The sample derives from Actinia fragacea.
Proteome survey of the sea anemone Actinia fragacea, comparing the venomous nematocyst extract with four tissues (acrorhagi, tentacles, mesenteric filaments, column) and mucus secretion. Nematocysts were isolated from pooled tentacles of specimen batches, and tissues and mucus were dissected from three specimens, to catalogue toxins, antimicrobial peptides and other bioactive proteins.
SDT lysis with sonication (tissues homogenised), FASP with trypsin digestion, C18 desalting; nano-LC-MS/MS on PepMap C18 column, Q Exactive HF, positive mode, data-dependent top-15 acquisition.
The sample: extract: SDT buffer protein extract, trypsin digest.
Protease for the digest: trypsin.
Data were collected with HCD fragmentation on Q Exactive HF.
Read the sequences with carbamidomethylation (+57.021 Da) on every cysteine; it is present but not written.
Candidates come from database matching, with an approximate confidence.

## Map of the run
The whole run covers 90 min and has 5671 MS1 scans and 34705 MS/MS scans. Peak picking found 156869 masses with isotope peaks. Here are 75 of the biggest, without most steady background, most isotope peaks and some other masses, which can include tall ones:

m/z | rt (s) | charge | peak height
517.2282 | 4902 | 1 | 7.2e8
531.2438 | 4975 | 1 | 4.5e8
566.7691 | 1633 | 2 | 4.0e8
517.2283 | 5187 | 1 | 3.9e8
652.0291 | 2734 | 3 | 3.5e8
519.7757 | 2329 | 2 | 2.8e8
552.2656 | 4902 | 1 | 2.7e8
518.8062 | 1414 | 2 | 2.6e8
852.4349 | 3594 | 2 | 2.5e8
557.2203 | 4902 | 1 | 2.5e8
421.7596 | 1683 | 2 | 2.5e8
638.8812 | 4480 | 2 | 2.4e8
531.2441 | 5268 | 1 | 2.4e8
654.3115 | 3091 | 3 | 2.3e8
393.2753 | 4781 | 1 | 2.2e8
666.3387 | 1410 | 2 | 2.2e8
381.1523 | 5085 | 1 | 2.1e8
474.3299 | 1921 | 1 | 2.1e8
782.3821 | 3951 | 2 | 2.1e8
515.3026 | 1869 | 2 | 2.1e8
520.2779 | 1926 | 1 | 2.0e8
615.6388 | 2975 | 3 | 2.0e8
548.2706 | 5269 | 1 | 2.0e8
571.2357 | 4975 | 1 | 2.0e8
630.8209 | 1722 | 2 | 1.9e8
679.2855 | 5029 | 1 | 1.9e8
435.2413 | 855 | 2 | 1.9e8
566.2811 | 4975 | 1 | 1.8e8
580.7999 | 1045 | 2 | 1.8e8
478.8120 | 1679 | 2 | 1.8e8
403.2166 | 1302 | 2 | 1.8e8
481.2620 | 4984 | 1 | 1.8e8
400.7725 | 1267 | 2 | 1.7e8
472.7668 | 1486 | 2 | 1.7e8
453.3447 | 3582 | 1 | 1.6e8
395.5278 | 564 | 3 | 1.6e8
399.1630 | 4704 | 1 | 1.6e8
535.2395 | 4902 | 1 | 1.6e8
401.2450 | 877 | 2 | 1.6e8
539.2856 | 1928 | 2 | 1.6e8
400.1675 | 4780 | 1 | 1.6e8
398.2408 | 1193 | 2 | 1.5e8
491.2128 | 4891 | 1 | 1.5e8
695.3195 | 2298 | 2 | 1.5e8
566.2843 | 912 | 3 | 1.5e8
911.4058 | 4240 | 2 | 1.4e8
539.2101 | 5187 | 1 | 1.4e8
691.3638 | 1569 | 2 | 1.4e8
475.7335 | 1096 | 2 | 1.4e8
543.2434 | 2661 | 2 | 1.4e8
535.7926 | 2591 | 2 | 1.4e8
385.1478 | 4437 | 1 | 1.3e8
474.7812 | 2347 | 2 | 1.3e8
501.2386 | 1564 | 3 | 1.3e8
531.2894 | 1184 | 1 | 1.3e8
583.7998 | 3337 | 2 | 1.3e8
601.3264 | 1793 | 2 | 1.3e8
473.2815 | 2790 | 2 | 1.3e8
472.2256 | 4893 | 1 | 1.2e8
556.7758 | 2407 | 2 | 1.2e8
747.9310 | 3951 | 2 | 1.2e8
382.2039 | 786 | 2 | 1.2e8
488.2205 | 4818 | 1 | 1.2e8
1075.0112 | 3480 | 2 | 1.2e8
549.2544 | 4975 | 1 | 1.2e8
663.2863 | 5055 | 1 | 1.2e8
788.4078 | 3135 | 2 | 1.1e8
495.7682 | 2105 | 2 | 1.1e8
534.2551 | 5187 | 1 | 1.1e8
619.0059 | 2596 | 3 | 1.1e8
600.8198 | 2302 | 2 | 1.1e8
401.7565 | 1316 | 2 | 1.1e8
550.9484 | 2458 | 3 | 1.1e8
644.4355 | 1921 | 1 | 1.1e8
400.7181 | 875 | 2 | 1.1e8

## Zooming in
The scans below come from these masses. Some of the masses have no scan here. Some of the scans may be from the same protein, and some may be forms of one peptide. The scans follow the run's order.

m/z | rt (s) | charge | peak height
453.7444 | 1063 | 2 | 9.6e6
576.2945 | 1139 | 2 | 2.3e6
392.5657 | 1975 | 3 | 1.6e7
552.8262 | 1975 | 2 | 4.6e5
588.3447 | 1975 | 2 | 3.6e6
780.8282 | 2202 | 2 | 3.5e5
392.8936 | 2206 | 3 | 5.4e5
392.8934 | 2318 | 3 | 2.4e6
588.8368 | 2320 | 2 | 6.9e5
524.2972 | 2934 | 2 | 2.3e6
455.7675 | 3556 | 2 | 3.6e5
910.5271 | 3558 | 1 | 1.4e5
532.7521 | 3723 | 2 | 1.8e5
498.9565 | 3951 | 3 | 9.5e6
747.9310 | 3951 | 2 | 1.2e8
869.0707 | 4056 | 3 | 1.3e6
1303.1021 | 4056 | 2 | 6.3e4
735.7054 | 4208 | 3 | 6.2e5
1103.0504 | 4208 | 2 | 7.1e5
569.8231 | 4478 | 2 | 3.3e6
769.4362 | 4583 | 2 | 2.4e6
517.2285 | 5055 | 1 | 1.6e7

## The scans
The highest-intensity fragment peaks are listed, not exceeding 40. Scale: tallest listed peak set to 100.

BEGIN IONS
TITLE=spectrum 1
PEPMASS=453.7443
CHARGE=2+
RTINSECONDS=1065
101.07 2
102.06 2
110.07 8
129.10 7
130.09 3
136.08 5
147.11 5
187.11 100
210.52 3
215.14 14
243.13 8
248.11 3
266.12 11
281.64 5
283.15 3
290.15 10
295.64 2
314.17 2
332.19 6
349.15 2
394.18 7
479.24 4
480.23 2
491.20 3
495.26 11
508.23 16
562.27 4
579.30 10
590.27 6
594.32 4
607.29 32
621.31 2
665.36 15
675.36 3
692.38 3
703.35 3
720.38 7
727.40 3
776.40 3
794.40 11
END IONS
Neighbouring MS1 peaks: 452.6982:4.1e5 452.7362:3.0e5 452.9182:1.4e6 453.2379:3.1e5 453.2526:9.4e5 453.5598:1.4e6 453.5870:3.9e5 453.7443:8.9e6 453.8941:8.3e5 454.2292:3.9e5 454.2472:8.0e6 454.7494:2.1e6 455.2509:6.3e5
Identified fragments: [(187.11, "y2+"), (266.12, "b3+"), (394.18, "b4+"), (508.23, "b5+"), (607.29, "b6+"), (720.38, "b7+"), (248.11, "b3-H2O+"), (491.20, "b5-NH3+"), (590.27, "b6-NH3+"), (295.64, "b6-NH3++"), (703.35, "b7-NH3+"), (101.07, "a2+"), (480.23, "a5+"), (579.30, "a6+"), (692.38, "a7+"), (479.24, "HQNV internal"), (110.07, "Imm-H")]
Peptide: GAHQNVIPA (0.99)

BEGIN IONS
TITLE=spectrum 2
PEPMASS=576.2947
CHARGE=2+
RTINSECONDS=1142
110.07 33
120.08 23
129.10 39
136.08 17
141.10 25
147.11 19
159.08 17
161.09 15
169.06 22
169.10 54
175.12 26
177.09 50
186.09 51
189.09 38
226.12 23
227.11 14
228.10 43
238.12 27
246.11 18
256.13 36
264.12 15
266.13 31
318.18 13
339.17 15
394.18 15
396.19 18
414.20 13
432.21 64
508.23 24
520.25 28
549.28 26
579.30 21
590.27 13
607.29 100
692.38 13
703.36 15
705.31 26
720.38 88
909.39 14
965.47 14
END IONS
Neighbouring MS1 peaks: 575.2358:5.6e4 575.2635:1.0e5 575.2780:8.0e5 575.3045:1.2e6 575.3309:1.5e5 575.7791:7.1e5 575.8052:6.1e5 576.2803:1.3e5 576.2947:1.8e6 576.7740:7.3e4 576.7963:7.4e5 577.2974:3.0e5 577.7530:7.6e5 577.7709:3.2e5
Against scan 1, the neutral mass is about 245.10 Da heavier. The peaks in common include scan 1's b3+, b4+, b5+, b6+ and b7+. Moved by the same mass: that scan's y2+ to 432.21 (y5+ here).
Identified fragments: [(177.09, "y2+"), (264.12, "y3+"), (432.21, "y5+"), (266.13, "b3+"), (394.18, "b4+"), (508.23, "b5+"), (607.29, "b6+"), (720.38, "b7+"), (159.08, "y2-H2O+"), (246.11, "y3-H2O+"), (414.20, "y5-H2O+"), (590.27, "b6-NH3+"), (703.36, "b7-NH3+"), (579.30, "a6+"), (692.38, "a7+"), (141.10, "PA-CO internal"), (161.09, "ST-CO internal"), (169.10, "PA internal"), (189.09, "ST internal"), (238.12, "PAS-H2O internal"), (256.13, "PAS internal"), (110.07, "Imm-H")]
Peptide: GAHQNVIPASTG (0.99)

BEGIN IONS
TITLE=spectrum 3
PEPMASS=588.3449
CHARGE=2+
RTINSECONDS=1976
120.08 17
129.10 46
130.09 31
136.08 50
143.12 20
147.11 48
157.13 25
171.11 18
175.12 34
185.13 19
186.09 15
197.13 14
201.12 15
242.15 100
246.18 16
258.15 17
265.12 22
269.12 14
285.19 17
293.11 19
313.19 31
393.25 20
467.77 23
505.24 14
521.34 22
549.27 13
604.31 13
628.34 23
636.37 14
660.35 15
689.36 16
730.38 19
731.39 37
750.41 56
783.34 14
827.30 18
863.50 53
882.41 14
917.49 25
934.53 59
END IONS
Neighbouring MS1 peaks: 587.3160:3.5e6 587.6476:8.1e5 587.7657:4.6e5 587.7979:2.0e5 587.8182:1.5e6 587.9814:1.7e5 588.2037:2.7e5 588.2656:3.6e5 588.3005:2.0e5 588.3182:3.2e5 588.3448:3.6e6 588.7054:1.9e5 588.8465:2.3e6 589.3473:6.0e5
Identified fragments: [(147.11, "y1+"), (246.18, "y2+"), (393.25, "y3+"), (521.34, "y4+"), (636.37, "y5+"), (750.41, "y6+"), (863.50, "y7+"), (934.53, "y8+"), (467.77, "y8++"), (242.15, "b3+"), (313.19, "b4+"), (129.10, "y1-H2O+"), (130.09, "y1-NH3+"), (285.19, "a4+"), (143.12, "GL-CO internal"), (157.13, "LA-CO internal"), (171.11, "GL internal"), (185.13, "LA internal"), (505.24, "NDKF internal"), (120.08, "Imm-F")]
Peptide: AGLALNDKFVK (0.99)

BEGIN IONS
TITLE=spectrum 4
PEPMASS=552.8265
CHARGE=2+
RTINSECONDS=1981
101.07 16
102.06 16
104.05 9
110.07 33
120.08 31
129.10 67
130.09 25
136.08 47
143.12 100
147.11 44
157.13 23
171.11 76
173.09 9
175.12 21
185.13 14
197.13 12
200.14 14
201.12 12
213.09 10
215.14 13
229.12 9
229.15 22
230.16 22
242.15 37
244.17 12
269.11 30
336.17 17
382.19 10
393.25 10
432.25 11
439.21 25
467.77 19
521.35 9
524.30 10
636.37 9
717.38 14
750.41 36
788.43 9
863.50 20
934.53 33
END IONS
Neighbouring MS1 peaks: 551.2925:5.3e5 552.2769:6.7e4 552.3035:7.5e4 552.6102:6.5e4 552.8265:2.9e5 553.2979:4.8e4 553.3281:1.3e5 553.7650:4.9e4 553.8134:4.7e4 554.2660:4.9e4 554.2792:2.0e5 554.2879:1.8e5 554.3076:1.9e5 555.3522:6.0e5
Against scan 3, the neutral mass is about 71.04 Da lighter. The two peak together, so the shorter may have broken off the longer in the ion source. Recurring here: scan 3's y1+, y3+, y4+, y5+, y6+, y7+, y8+ and y8++. Moved by the same mass: scan 3's b3+ to 171.11 (b2+ here), b4+ to 242.15 (b3+ here).
Identified fragments: [(147.11, "y1+"), (393.25, "y3+"), (521.35, "y4+"), (636.37, "y5+"), (750.41, "y6+"), (863.50, "y7+"), (432.25, "y7++"), (934.53, "y8+"), (467.77, "y8++"), (171.11, "b2+"), (242.15, "b3+"), (129.10, "y1-H2O+"), (130.09, "y1-NH3+"), (229.15, "y2-NH3+"), (143.12, "a2+"), (157.13, "LA-CO internal"), (185.13, "LA internal"), (120.08, "Imm-F")]
Peptide: GLALNDKFVK (0.99)

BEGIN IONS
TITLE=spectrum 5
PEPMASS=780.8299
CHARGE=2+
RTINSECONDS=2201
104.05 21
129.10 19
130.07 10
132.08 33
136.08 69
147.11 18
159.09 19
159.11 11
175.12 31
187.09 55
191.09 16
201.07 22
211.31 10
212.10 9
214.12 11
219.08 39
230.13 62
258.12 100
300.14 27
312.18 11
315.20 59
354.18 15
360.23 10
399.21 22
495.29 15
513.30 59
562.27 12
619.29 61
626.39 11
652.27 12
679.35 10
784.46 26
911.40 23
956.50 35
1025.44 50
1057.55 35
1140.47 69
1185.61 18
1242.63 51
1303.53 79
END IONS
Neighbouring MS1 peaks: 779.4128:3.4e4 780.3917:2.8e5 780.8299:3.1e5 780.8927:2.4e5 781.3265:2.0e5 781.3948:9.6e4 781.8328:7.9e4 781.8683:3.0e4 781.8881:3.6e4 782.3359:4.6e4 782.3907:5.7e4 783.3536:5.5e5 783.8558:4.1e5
Identified fragments: [(175.12, "y1+"), (312.18, "y2+"), (399.21, "y3+"), (562.27, "y4+"), (619.29, "y5+"), (911.40, "y7+"), (1025.44, "y8+"), (1140.47, "y9+"), (1303.53, "y10+"), (652.27, "y10++"), (258.12, "b2+"), (230.13, "a2+"), (136.08, "Imm-Y"), (159.09, "Imm-W")]
Peptide: AWYDNEYGYSHR (0.99)

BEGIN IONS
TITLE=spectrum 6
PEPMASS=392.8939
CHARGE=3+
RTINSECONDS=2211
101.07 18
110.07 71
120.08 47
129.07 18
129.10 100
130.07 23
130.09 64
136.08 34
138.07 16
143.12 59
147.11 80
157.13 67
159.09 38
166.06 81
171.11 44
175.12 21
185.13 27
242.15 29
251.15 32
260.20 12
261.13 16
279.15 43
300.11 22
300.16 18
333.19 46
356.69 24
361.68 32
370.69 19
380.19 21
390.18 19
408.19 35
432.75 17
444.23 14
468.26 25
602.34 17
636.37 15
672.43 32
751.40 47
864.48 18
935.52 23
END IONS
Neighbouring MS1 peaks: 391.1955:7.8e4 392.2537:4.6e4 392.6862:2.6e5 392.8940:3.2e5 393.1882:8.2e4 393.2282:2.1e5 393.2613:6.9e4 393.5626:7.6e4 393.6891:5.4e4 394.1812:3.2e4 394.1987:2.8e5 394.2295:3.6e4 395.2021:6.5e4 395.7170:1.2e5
Against scan 3, the neutral mass is about 0.98 Da heavier. Recurring here: scan 3's b3+, y1+ and y5+. Shifted by that mass, divided by the ion's charge: that scan's y6+ to 751.40, y7+ to 864.48, y8+ to 935.52, y8++ to 468.26.
Identified fragments: [(147.11, "y1+"), (636.37, "y5+"), (751.40, "y6+"), (864.48, "y7+"), (432.75, "y7++"), (935.52, "y8+"), (468.26, "y8++"), (129.07, "b2+"), (242.15, "b3+"), (129.10, "y1-H2O+"), (130.09, "y1-NH3+"), (101.07, "a2+"), (300.16, "ALN(+0.98) internal"), (120.08, "Imm-F")]
Peptide: AGLALN(+0.98)DKFVK (0.99)

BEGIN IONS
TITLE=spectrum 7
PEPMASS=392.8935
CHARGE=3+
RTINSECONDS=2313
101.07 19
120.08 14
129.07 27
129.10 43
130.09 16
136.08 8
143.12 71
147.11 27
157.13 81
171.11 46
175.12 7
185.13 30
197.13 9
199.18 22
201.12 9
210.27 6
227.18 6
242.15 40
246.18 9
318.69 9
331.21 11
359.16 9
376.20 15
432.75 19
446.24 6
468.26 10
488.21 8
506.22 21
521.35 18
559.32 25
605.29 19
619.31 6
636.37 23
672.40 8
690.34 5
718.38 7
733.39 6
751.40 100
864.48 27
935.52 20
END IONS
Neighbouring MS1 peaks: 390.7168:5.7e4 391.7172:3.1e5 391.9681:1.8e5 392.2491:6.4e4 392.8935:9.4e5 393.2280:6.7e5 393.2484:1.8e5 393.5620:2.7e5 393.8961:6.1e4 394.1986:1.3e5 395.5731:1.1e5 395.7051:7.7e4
Same precursor as scan 6, but 2 min later. The peaks in common include that scan's b3+, y1+, y5+, y6+, y7+, y7++, y8+ and y8++.
Identified fragments: [(147.11, "y1+"), (246.18, "y2+"), (197.13, "y3++"), (521.35, "y4+"), (636.37, "y5+"), (318.69, "y5++"), (751.40, "y6+"), (376.20, "y6++"), (864.48, "y7+"), (432.75, "y7++"), (935.52, "y8+"), (468.26, "y8++"), (129.07, "b2+"), (242.15, "b3+"), (129.10, "y1-H2O+"), (130.09, "y1-NH3+"), (733.39, "y6-H2O+"), (101.07, "a2+"), (143.12, "GL-CO internal"), (157.13, "LA-CO internal"), (171.11, "GL internal"), (185.13, "LA internal"), (359.16, "N(+0.98)DK internal"), (506.22, "N(+0.98)DKF internal"), (120.08, "Imm-F")]
Peptide: AGLALN(+0.98)DKFVK (0.99)

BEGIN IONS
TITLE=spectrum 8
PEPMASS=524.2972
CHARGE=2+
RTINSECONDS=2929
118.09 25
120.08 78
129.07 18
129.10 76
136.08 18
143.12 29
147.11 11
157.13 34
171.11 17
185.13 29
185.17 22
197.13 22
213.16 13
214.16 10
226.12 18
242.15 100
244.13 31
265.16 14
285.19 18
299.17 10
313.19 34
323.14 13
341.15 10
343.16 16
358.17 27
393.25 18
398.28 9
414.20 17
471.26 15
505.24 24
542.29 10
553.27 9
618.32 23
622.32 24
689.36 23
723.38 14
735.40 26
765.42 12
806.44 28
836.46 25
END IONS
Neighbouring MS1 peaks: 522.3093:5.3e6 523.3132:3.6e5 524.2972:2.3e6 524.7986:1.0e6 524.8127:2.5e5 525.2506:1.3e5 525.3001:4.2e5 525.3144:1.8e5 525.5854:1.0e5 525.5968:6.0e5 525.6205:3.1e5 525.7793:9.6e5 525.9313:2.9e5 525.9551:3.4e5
Compared with scan 3, the neutral mass is about 128.10 Da lighter. Shared peaks include scan 3's b3+ and b4+. Moved by the same mass: scan 3's y2+ to 118.09 (y1+ here), y3+ to 265.16 (y2+ here), y4+ to 393.25 (y3+ here), y6+ to 622.32 (y5+ here), y7+ to 735.40 (y6+ here).
Identified fragments: [(118.09, "y1+"), (265.16, "y2+"), (393.25, "y3+"), (622.32, "y5+"), (735.40, "y6+"), (806.44, "y7+"), (129.07, "b2+"), (242.15, "b3+"), (313.19, "b4+"), (765.42, "b8-H2O+"), (214.16, "a3+"), (285.19, "a4+"), (299.17, "ALN internal"), (343.16, "LND internal"), (358.17, "NDK internal"), (414.20, "ALND internal"), (471.26, "LNDK internal"), (505.24, "NDKF internal"), (120.08, "Imm-F")]
Peptide: AGLALNDKFV (0.99)

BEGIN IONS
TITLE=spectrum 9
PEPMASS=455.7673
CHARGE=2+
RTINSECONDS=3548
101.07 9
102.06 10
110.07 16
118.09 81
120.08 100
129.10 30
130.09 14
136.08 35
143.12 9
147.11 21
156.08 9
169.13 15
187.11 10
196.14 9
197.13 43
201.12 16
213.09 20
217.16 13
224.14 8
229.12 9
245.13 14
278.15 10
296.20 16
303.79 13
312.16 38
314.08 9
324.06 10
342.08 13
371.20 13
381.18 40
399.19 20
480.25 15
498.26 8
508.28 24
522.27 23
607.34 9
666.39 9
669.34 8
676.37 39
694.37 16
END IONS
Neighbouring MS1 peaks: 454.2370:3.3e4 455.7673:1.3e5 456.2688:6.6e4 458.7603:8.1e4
Identified fragments: [(118.09, "y1+"), (217.16, "y2+"), (197.13, "b2+"), (296.20, "b3+"), (508.28, "b5+"), (607.34, "b6+"), (694.37, "b7+"), (676.37, "b7-H2O+"), (169.13, "a2+"), (312.16, "VPD internal"), (399.19, "PDVS internal"), (498.26, "PDVSV internal")]
Peptide: VPVPDVSVV (0.99)

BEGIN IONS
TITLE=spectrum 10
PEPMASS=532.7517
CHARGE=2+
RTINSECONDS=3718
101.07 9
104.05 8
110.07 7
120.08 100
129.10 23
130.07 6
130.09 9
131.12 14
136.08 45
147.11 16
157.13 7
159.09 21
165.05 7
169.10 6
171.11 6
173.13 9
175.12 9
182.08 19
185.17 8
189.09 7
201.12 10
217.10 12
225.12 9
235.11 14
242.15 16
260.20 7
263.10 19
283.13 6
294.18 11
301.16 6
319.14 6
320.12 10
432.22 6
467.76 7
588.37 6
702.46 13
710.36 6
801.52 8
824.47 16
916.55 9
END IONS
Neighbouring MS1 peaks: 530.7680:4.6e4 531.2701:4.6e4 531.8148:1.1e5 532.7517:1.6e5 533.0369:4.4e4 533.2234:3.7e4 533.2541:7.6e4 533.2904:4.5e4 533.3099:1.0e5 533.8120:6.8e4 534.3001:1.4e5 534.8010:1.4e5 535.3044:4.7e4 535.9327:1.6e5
Identified fragments: -
Peptide: unassigned

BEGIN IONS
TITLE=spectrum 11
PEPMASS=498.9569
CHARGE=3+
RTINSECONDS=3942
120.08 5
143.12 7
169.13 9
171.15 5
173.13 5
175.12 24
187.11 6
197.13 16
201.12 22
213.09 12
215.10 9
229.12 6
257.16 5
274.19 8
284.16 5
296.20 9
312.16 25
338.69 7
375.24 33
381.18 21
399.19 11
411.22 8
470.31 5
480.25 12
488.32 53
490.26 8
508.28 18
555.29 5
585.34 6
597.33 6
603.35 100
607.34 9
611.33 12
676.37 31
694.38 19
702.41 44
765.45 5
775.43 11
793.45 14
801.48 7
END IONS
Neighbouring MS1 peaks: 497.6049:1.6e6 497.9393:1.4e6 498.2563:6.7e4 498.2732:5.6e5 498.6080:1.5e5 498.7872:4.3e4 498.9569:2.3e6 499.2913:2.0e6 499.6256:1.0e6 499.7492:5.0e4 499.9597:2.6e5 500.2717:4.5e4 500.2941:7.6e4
Against scan 9, the neutral mass is about 584.33 Da heavier. The peaks in common include scan 9's b2+, b3+, b5+, b6+ and b7+. Moved by the same mass: scan 9's y1+ to 702.41 (y6+ here), y2+ to 801.48 (y7+ here).
Identified fragments: [(175.12, "y1+"), (274.19, "y2+"), (375.24, "y3+"), (488.32, "y4+"), (603.35, "y5+"), (702.41, "y6+"), (801.48, "y7+"), (197.13, "b2+"), (296.20, "b3+"), (508.28, "b5+"), (607.34, "b6+"), (694.38, "b7+"), (793.45, "b8+"), (257.16, "y2-NH3+"), (470.31, "y4-H2O+"), (585.34, "y5-H2O+"), (490.26, "b5-H2O+"), (676.37, "b7-H2O+"), (775.43, "b8-H2O+"), (169.13, "a2+"), (765.45, "a8+"), (173.13, "TV-CO internal"), (187.11, "VS internal"), (201.12, "TV internal"), (213.09, "PD internal"), (215.10, "DV internal"), (229.12, "DL internal"), (312.16, "VPD internal"), (399.19, "PDVS internal"), (411.22, "VPDV internal"), (597.33, "PDVSVV internal")]
Peptide: VPVPDVSVVDLTVR (0.95)

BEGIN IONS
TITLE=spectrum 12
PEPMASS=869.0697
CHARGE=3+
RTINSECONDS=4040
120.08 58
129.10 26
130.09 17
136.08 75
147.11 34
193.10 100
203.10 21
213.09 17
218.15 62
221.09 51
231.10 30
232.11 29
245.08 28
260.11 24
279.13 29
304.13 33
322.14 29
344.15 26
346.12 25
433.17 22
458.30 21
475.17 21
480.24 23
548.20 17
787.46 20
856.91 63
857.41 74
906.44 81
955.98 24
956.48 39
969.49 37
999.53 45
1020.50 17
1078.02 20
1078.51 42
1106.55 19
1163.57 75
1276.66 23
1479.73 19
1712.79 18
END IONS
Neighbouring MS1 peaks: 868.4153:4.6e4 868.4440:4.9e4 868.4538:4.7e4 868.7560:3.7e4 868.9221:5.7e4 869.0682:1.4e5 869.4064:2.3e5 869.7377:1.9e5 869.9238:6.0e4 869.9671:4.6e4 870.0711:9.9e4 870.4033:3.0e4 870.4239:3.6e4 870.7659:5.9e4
Identified fragments: [(147.11, "y1+"), (218.15, "y2+"), (480.24, "y4+"), (969.49, "y9+"), (1106.55, "y10+"), (1163.57, "y11+"), (1276.66, "y12+"), (1712.79, "y16+"), (856.91, "y16++"), (906.44, "y17++"), (955.98, "y18++"), (1020.50, "y19++"), (1078.02, "y20++"), (221.09, "b2+"), (322.14, "b3+"), (129.10, "y1-H2O+"), (130.09, "y1-NH3+"), (232.11, "y4-NH3++"), (304.13, "b3-H2O+"), (433.17, "b4-H2O+"), (548.20, "b5-H2O+"), (193.10, "a2+"), (203.10, "TT internal"), (213.09, "TE-H2O internal"), (231.10, "TE internal"), (245.08, "ED internal"), (344.15, "DEV internal"), (346.12, "TED internal"), (475.17, "TEDE internal"), (120.08, "Imm-F"), (136.08, "Imm-Y"), (857.41, "y16++ M+1"), (956.48, "y18++ M+1"), (1078.51, "y20++ M+1")]
Peptide: GYTEDEVVSSDFIGHTTSSIFDAK (0.99)

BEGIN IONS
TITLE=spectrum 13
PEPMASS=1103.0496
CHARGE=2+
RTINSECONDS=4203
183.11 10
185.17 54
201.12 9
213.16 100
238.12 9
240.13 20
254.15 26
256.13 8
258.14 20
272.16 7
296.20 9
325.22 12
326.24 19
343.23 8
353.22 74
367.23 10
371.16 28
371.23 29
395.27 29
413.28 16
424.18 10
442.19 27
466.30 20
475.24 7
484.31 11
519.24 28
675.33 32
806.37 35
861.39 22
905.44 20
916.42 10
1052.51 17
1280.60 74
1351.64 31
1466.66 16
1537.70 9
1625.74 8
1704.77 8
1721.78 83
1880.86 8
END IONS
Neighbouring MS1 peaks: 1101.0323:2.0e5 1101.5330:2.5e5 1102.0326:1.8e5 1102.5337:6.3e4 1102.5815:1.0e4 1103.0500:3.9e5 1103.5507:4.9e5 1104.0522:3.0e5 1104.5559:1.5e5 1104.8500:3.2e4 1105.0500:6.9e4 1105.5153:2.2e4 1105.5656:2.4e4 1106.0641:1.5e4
Identified fragments: [(519.24, "y4+"), (675.33, "y6+"), (806.37, "y7+"), (905.44, "y8+"), (1052.51, "y9+"), (1280.60, "y11+"), (1351.64, "y12+"), (1466.66, "y13+"), (1537.70, "y14+"), (1721.78, "y16+"), (861.39, "y16++"), (213.16, "b2+"), (326.24, "b3+"), (413.28, "b4+"), (484.31, "b5+"), (258.14, "y2-H2O+"), (1704.77, "y16-NH3+"), (395.27, "b4-H2O+"), (466.30, "b5-H2O+"), (185.17, "a2+"), (183.11, "IS-H2O internal"), (201.12, "IS internal"), (238.12, "SAP-H2O internal"), (254.15, "ISA-H2O internal"), (256.13, "SAP internal"), (272.16, "ISA internal"), (371.16, "PSAD internal"), (442.19, "PSADA internal"), (475.24, "PMFV internal")]
Peptide: VIISAPSADAPMFVMGVNEEK (0.99)

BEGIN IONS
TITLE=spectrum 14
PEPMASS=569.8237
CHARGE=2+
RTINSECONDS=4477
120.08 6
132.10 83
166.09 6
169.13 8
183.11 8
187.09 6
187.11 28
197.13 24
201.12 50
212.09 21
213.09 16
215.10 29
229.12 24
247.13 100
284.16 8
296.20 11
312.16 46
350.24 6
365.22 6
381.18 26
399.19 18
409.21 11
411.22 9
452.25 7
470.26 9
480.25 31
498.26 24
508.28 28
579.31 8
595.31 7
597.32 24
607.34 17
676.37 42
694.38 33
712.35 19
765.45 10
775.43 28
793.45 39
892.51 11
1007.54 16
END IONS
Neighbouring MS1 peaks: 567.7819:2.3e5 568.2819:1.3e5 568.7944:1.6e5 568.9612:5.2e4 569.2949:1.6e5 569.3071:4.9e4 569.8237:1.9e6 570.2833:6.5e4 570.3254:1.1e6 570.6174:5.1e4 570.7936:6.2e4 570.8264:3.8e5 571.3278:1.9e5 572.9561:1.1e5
Against scan 9, this peptide measures about 228.11 Da heavier. Recurring here: scan 9's b2+, b3+, b5+, b6+ and b7+.
Identified fragments: [(132.10, "y1+"), (247.13, "y2+"), (197.13, "b2+"), (296.20, "b3+"), (508.28, "b5+"), (607.34, "b6+"), (694.38, "b7+"), (793.45, "b8+"), (892.51, "b9+"), (1007.54, "b10+"), (229.12, "y2-H2O+"), (676.37, "b7-H2O+"), (775.43, "b8-H2O+"), (169.13, "a2+"), (765.45, "a8+"), (187.11, "VS internal"), (213.09, "PD internal"), (215.10, "DV internal"), (312.16, "VPD internal"), (399.19, "PDVS internal"), (409.21, "PVPD internal"), (411.22, "VPDV internal"), (498.26, "PDVSV internal"), (595.31, "PVPDVS internal"), (597.32, "PDVSVV internal")]
Peptide: VPVPDVSVVDL (0.98)

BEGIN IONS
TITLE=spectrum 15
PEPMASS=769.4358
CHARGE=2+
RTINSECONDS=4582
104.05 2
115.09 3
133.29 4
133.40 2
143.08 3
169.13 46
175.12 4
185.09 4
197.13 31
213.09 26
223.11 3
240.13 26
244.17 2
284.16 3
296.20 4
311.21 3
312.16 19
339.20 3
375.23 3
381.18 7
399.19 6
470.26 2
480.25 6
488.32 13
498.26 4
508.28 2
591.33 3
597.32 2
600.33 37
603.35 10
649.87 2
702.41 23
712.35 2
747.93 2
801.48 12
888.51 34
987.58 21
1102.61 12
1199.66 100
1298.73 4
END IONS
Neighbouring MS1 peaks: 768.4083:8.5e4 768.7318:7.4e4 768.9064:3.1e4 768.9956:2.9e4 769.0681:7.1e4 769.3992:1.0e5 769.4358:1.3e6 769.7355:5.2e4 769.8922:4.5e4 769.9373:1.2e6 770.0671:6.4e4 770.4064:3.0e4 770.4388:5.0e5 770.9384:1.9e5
Compared with scan 11, the neutral mass is about 43.01 Da heavier. Shared peaks include that scan's y1+, y3+, y4+, y5+, y6+ and y7+. Moved by the same mass: that scan's b2+ to 240.13, b3+ to 339.20.
Identified fragments: [(175.12, "y1+"), (375.23, "y3+"), (488.32, "y4+"), (603.35, "y5+"), (702.41, "y6+"), (801.48, "y7+"), (888.51, "y8+"), (987.58, "y9+"), (1102.61, "y10+"), (1199.66, "y11+"), (600.33, "y11++"), (1298.73, "y12+"), (649.87, "y12++"), (143.08, "b1+"), (240.13, "b2+"), (339.20, "b3+"), (591.33, "y11-H2O++"), (115.09, "a1+"), (311.21, "a3+"), (169.13, "PV-CO internal"), (185.09, "PD-CO internal"), (197.13, "PV internal"), (213.09, "PD internal"), (312.16, "VPD internal"), (399.19, "PDVS internal"), (498.26, "PDVSV internal"), (508.28, "PVPDV internal"), (597.32, "PDVSVV internal")]
Peptide: (+43.01)-VPVPDVSVVDLTVR (0.80)

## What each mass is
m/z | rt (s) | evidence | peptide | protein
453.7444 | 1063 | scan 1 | GAHQNVIPA | Glyceraldehyde-3-phosphate dehydrogenase (A0A6P8I9T7)
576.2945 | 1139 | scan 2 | GAHQNVIPASTG | Glyceraldehyde-3-phosphate dehydrogenase (A0A6P8I9T7)
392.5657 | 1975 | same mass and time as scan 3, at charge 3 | AGLALNDKFVK | Glyceraldehyde-3-phosphate dehydrogenase (A0A6P8I9T7)
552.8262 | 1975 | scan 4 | GLALNDKFVK | Glyceraldehyde-3-phosphate dehydrogenase (A0A6P8I9T7)
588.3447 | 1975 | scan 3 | AGLALNDKFVK | Glyceraldehyde-3-phosphate dehydrogenase (A0A6P8I9T7)
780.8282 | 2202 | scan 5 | AWYDNEYGYSHR | Glyceraldehyde-3-phosphate dehydrogenase (A0A6P8I9T7)
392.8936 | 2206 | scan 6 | AGLALN(+0.98)DKFVK | Glyceraldehyde-3-phosphate dehydrogenase (A0A6P8I9T7)
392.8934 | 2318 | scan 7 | AGLALN(+0.98)DKFVK | Glyceraldehyde-3-phosphate dehydrogenase (A0A6P8I9T7)
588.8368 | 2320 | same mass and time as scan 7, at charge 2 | AGLALN(+0.98)DKFVK | Glyceraldehyde-3-phosphate dehydrogenase (A0A6P8I9T7)
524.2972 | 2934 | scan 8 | AGLALNDKFV | Glyceraldehyde-3-phosphate dehydrogenase (A0A6P8I9T7)
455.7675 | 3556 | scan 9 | VPVPDVSVV | Glyceraldehyde-3-phosphate dehydrogenase (A0A6P8I9T7)
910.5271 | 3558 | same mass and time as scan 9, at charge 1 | VPVPDVSVV | Glyceraldehyde-3-phosphate dehydrogenase (A0A6P8I9T7)
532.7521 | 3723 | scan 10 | unknown | -
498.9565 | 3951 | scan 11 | VPVPDVSVVDLTVR | Glyceraldehyde-3-phosphate dehydrogenase (A0A6P8I9T7)
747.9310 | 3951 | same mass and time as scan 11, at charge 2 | VPVPDVSVVDLTVR | Glyceraldehyde-3-phosphate dehydrogenase (A0A6P8I9T7)
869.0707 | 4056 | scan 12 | GYTEDEVVSSDFIGHTTSSIFDAK | Glyceraldehyde-3-phosphate dehydrogenase (A0A6P8I9T7)
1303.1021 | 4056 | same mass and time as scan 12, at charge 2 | GYTEDEVVSSDFIGHTTSSIFDAK | Glyceraldehyde-3-phosphate dehydrogenase (A0A6P8I9T7)
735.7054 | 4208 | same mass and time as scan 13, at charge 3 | VIISAPSADAPMFVMGVNEEK | Glyceraldehyde-3-phosphate dehydrogenase (A0A6P8I9T7)
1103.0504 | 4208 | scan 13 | VIISAPSADAPMFVMGVNEEK | Glyceraldehyde-3-phosphate dehydrogenase (A0A6P8I9T7)
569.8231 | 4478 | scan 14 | VPVPDVSVVDL | Glyceraldehyde-3-phosphate dehydrogenase (A0A6P8I9T7)
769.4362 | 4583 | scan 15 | (+43.01)-VPVPDVSVVDLTVR (uncertain) | Glyceraldehyde-3-phosphate dehydrogenase (A0A6P8I9T7), if the peptide is right
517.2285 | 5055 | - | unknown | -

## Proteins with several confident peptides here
- Scans 1, 2, 3, 4, 5, 6, 7, 8, 9, 11, 12, 13 and 14: 11 peptides of Glyceraldehyde-3-phosphate dehydrogenase (LOC116300146, A0A6P8I9T7, Actinia tenebrosa). These scans cover residues 118-138, 200-211, 234-247, 275-309 and 312-323 of its 335 residues. Scan 15 may belong here too.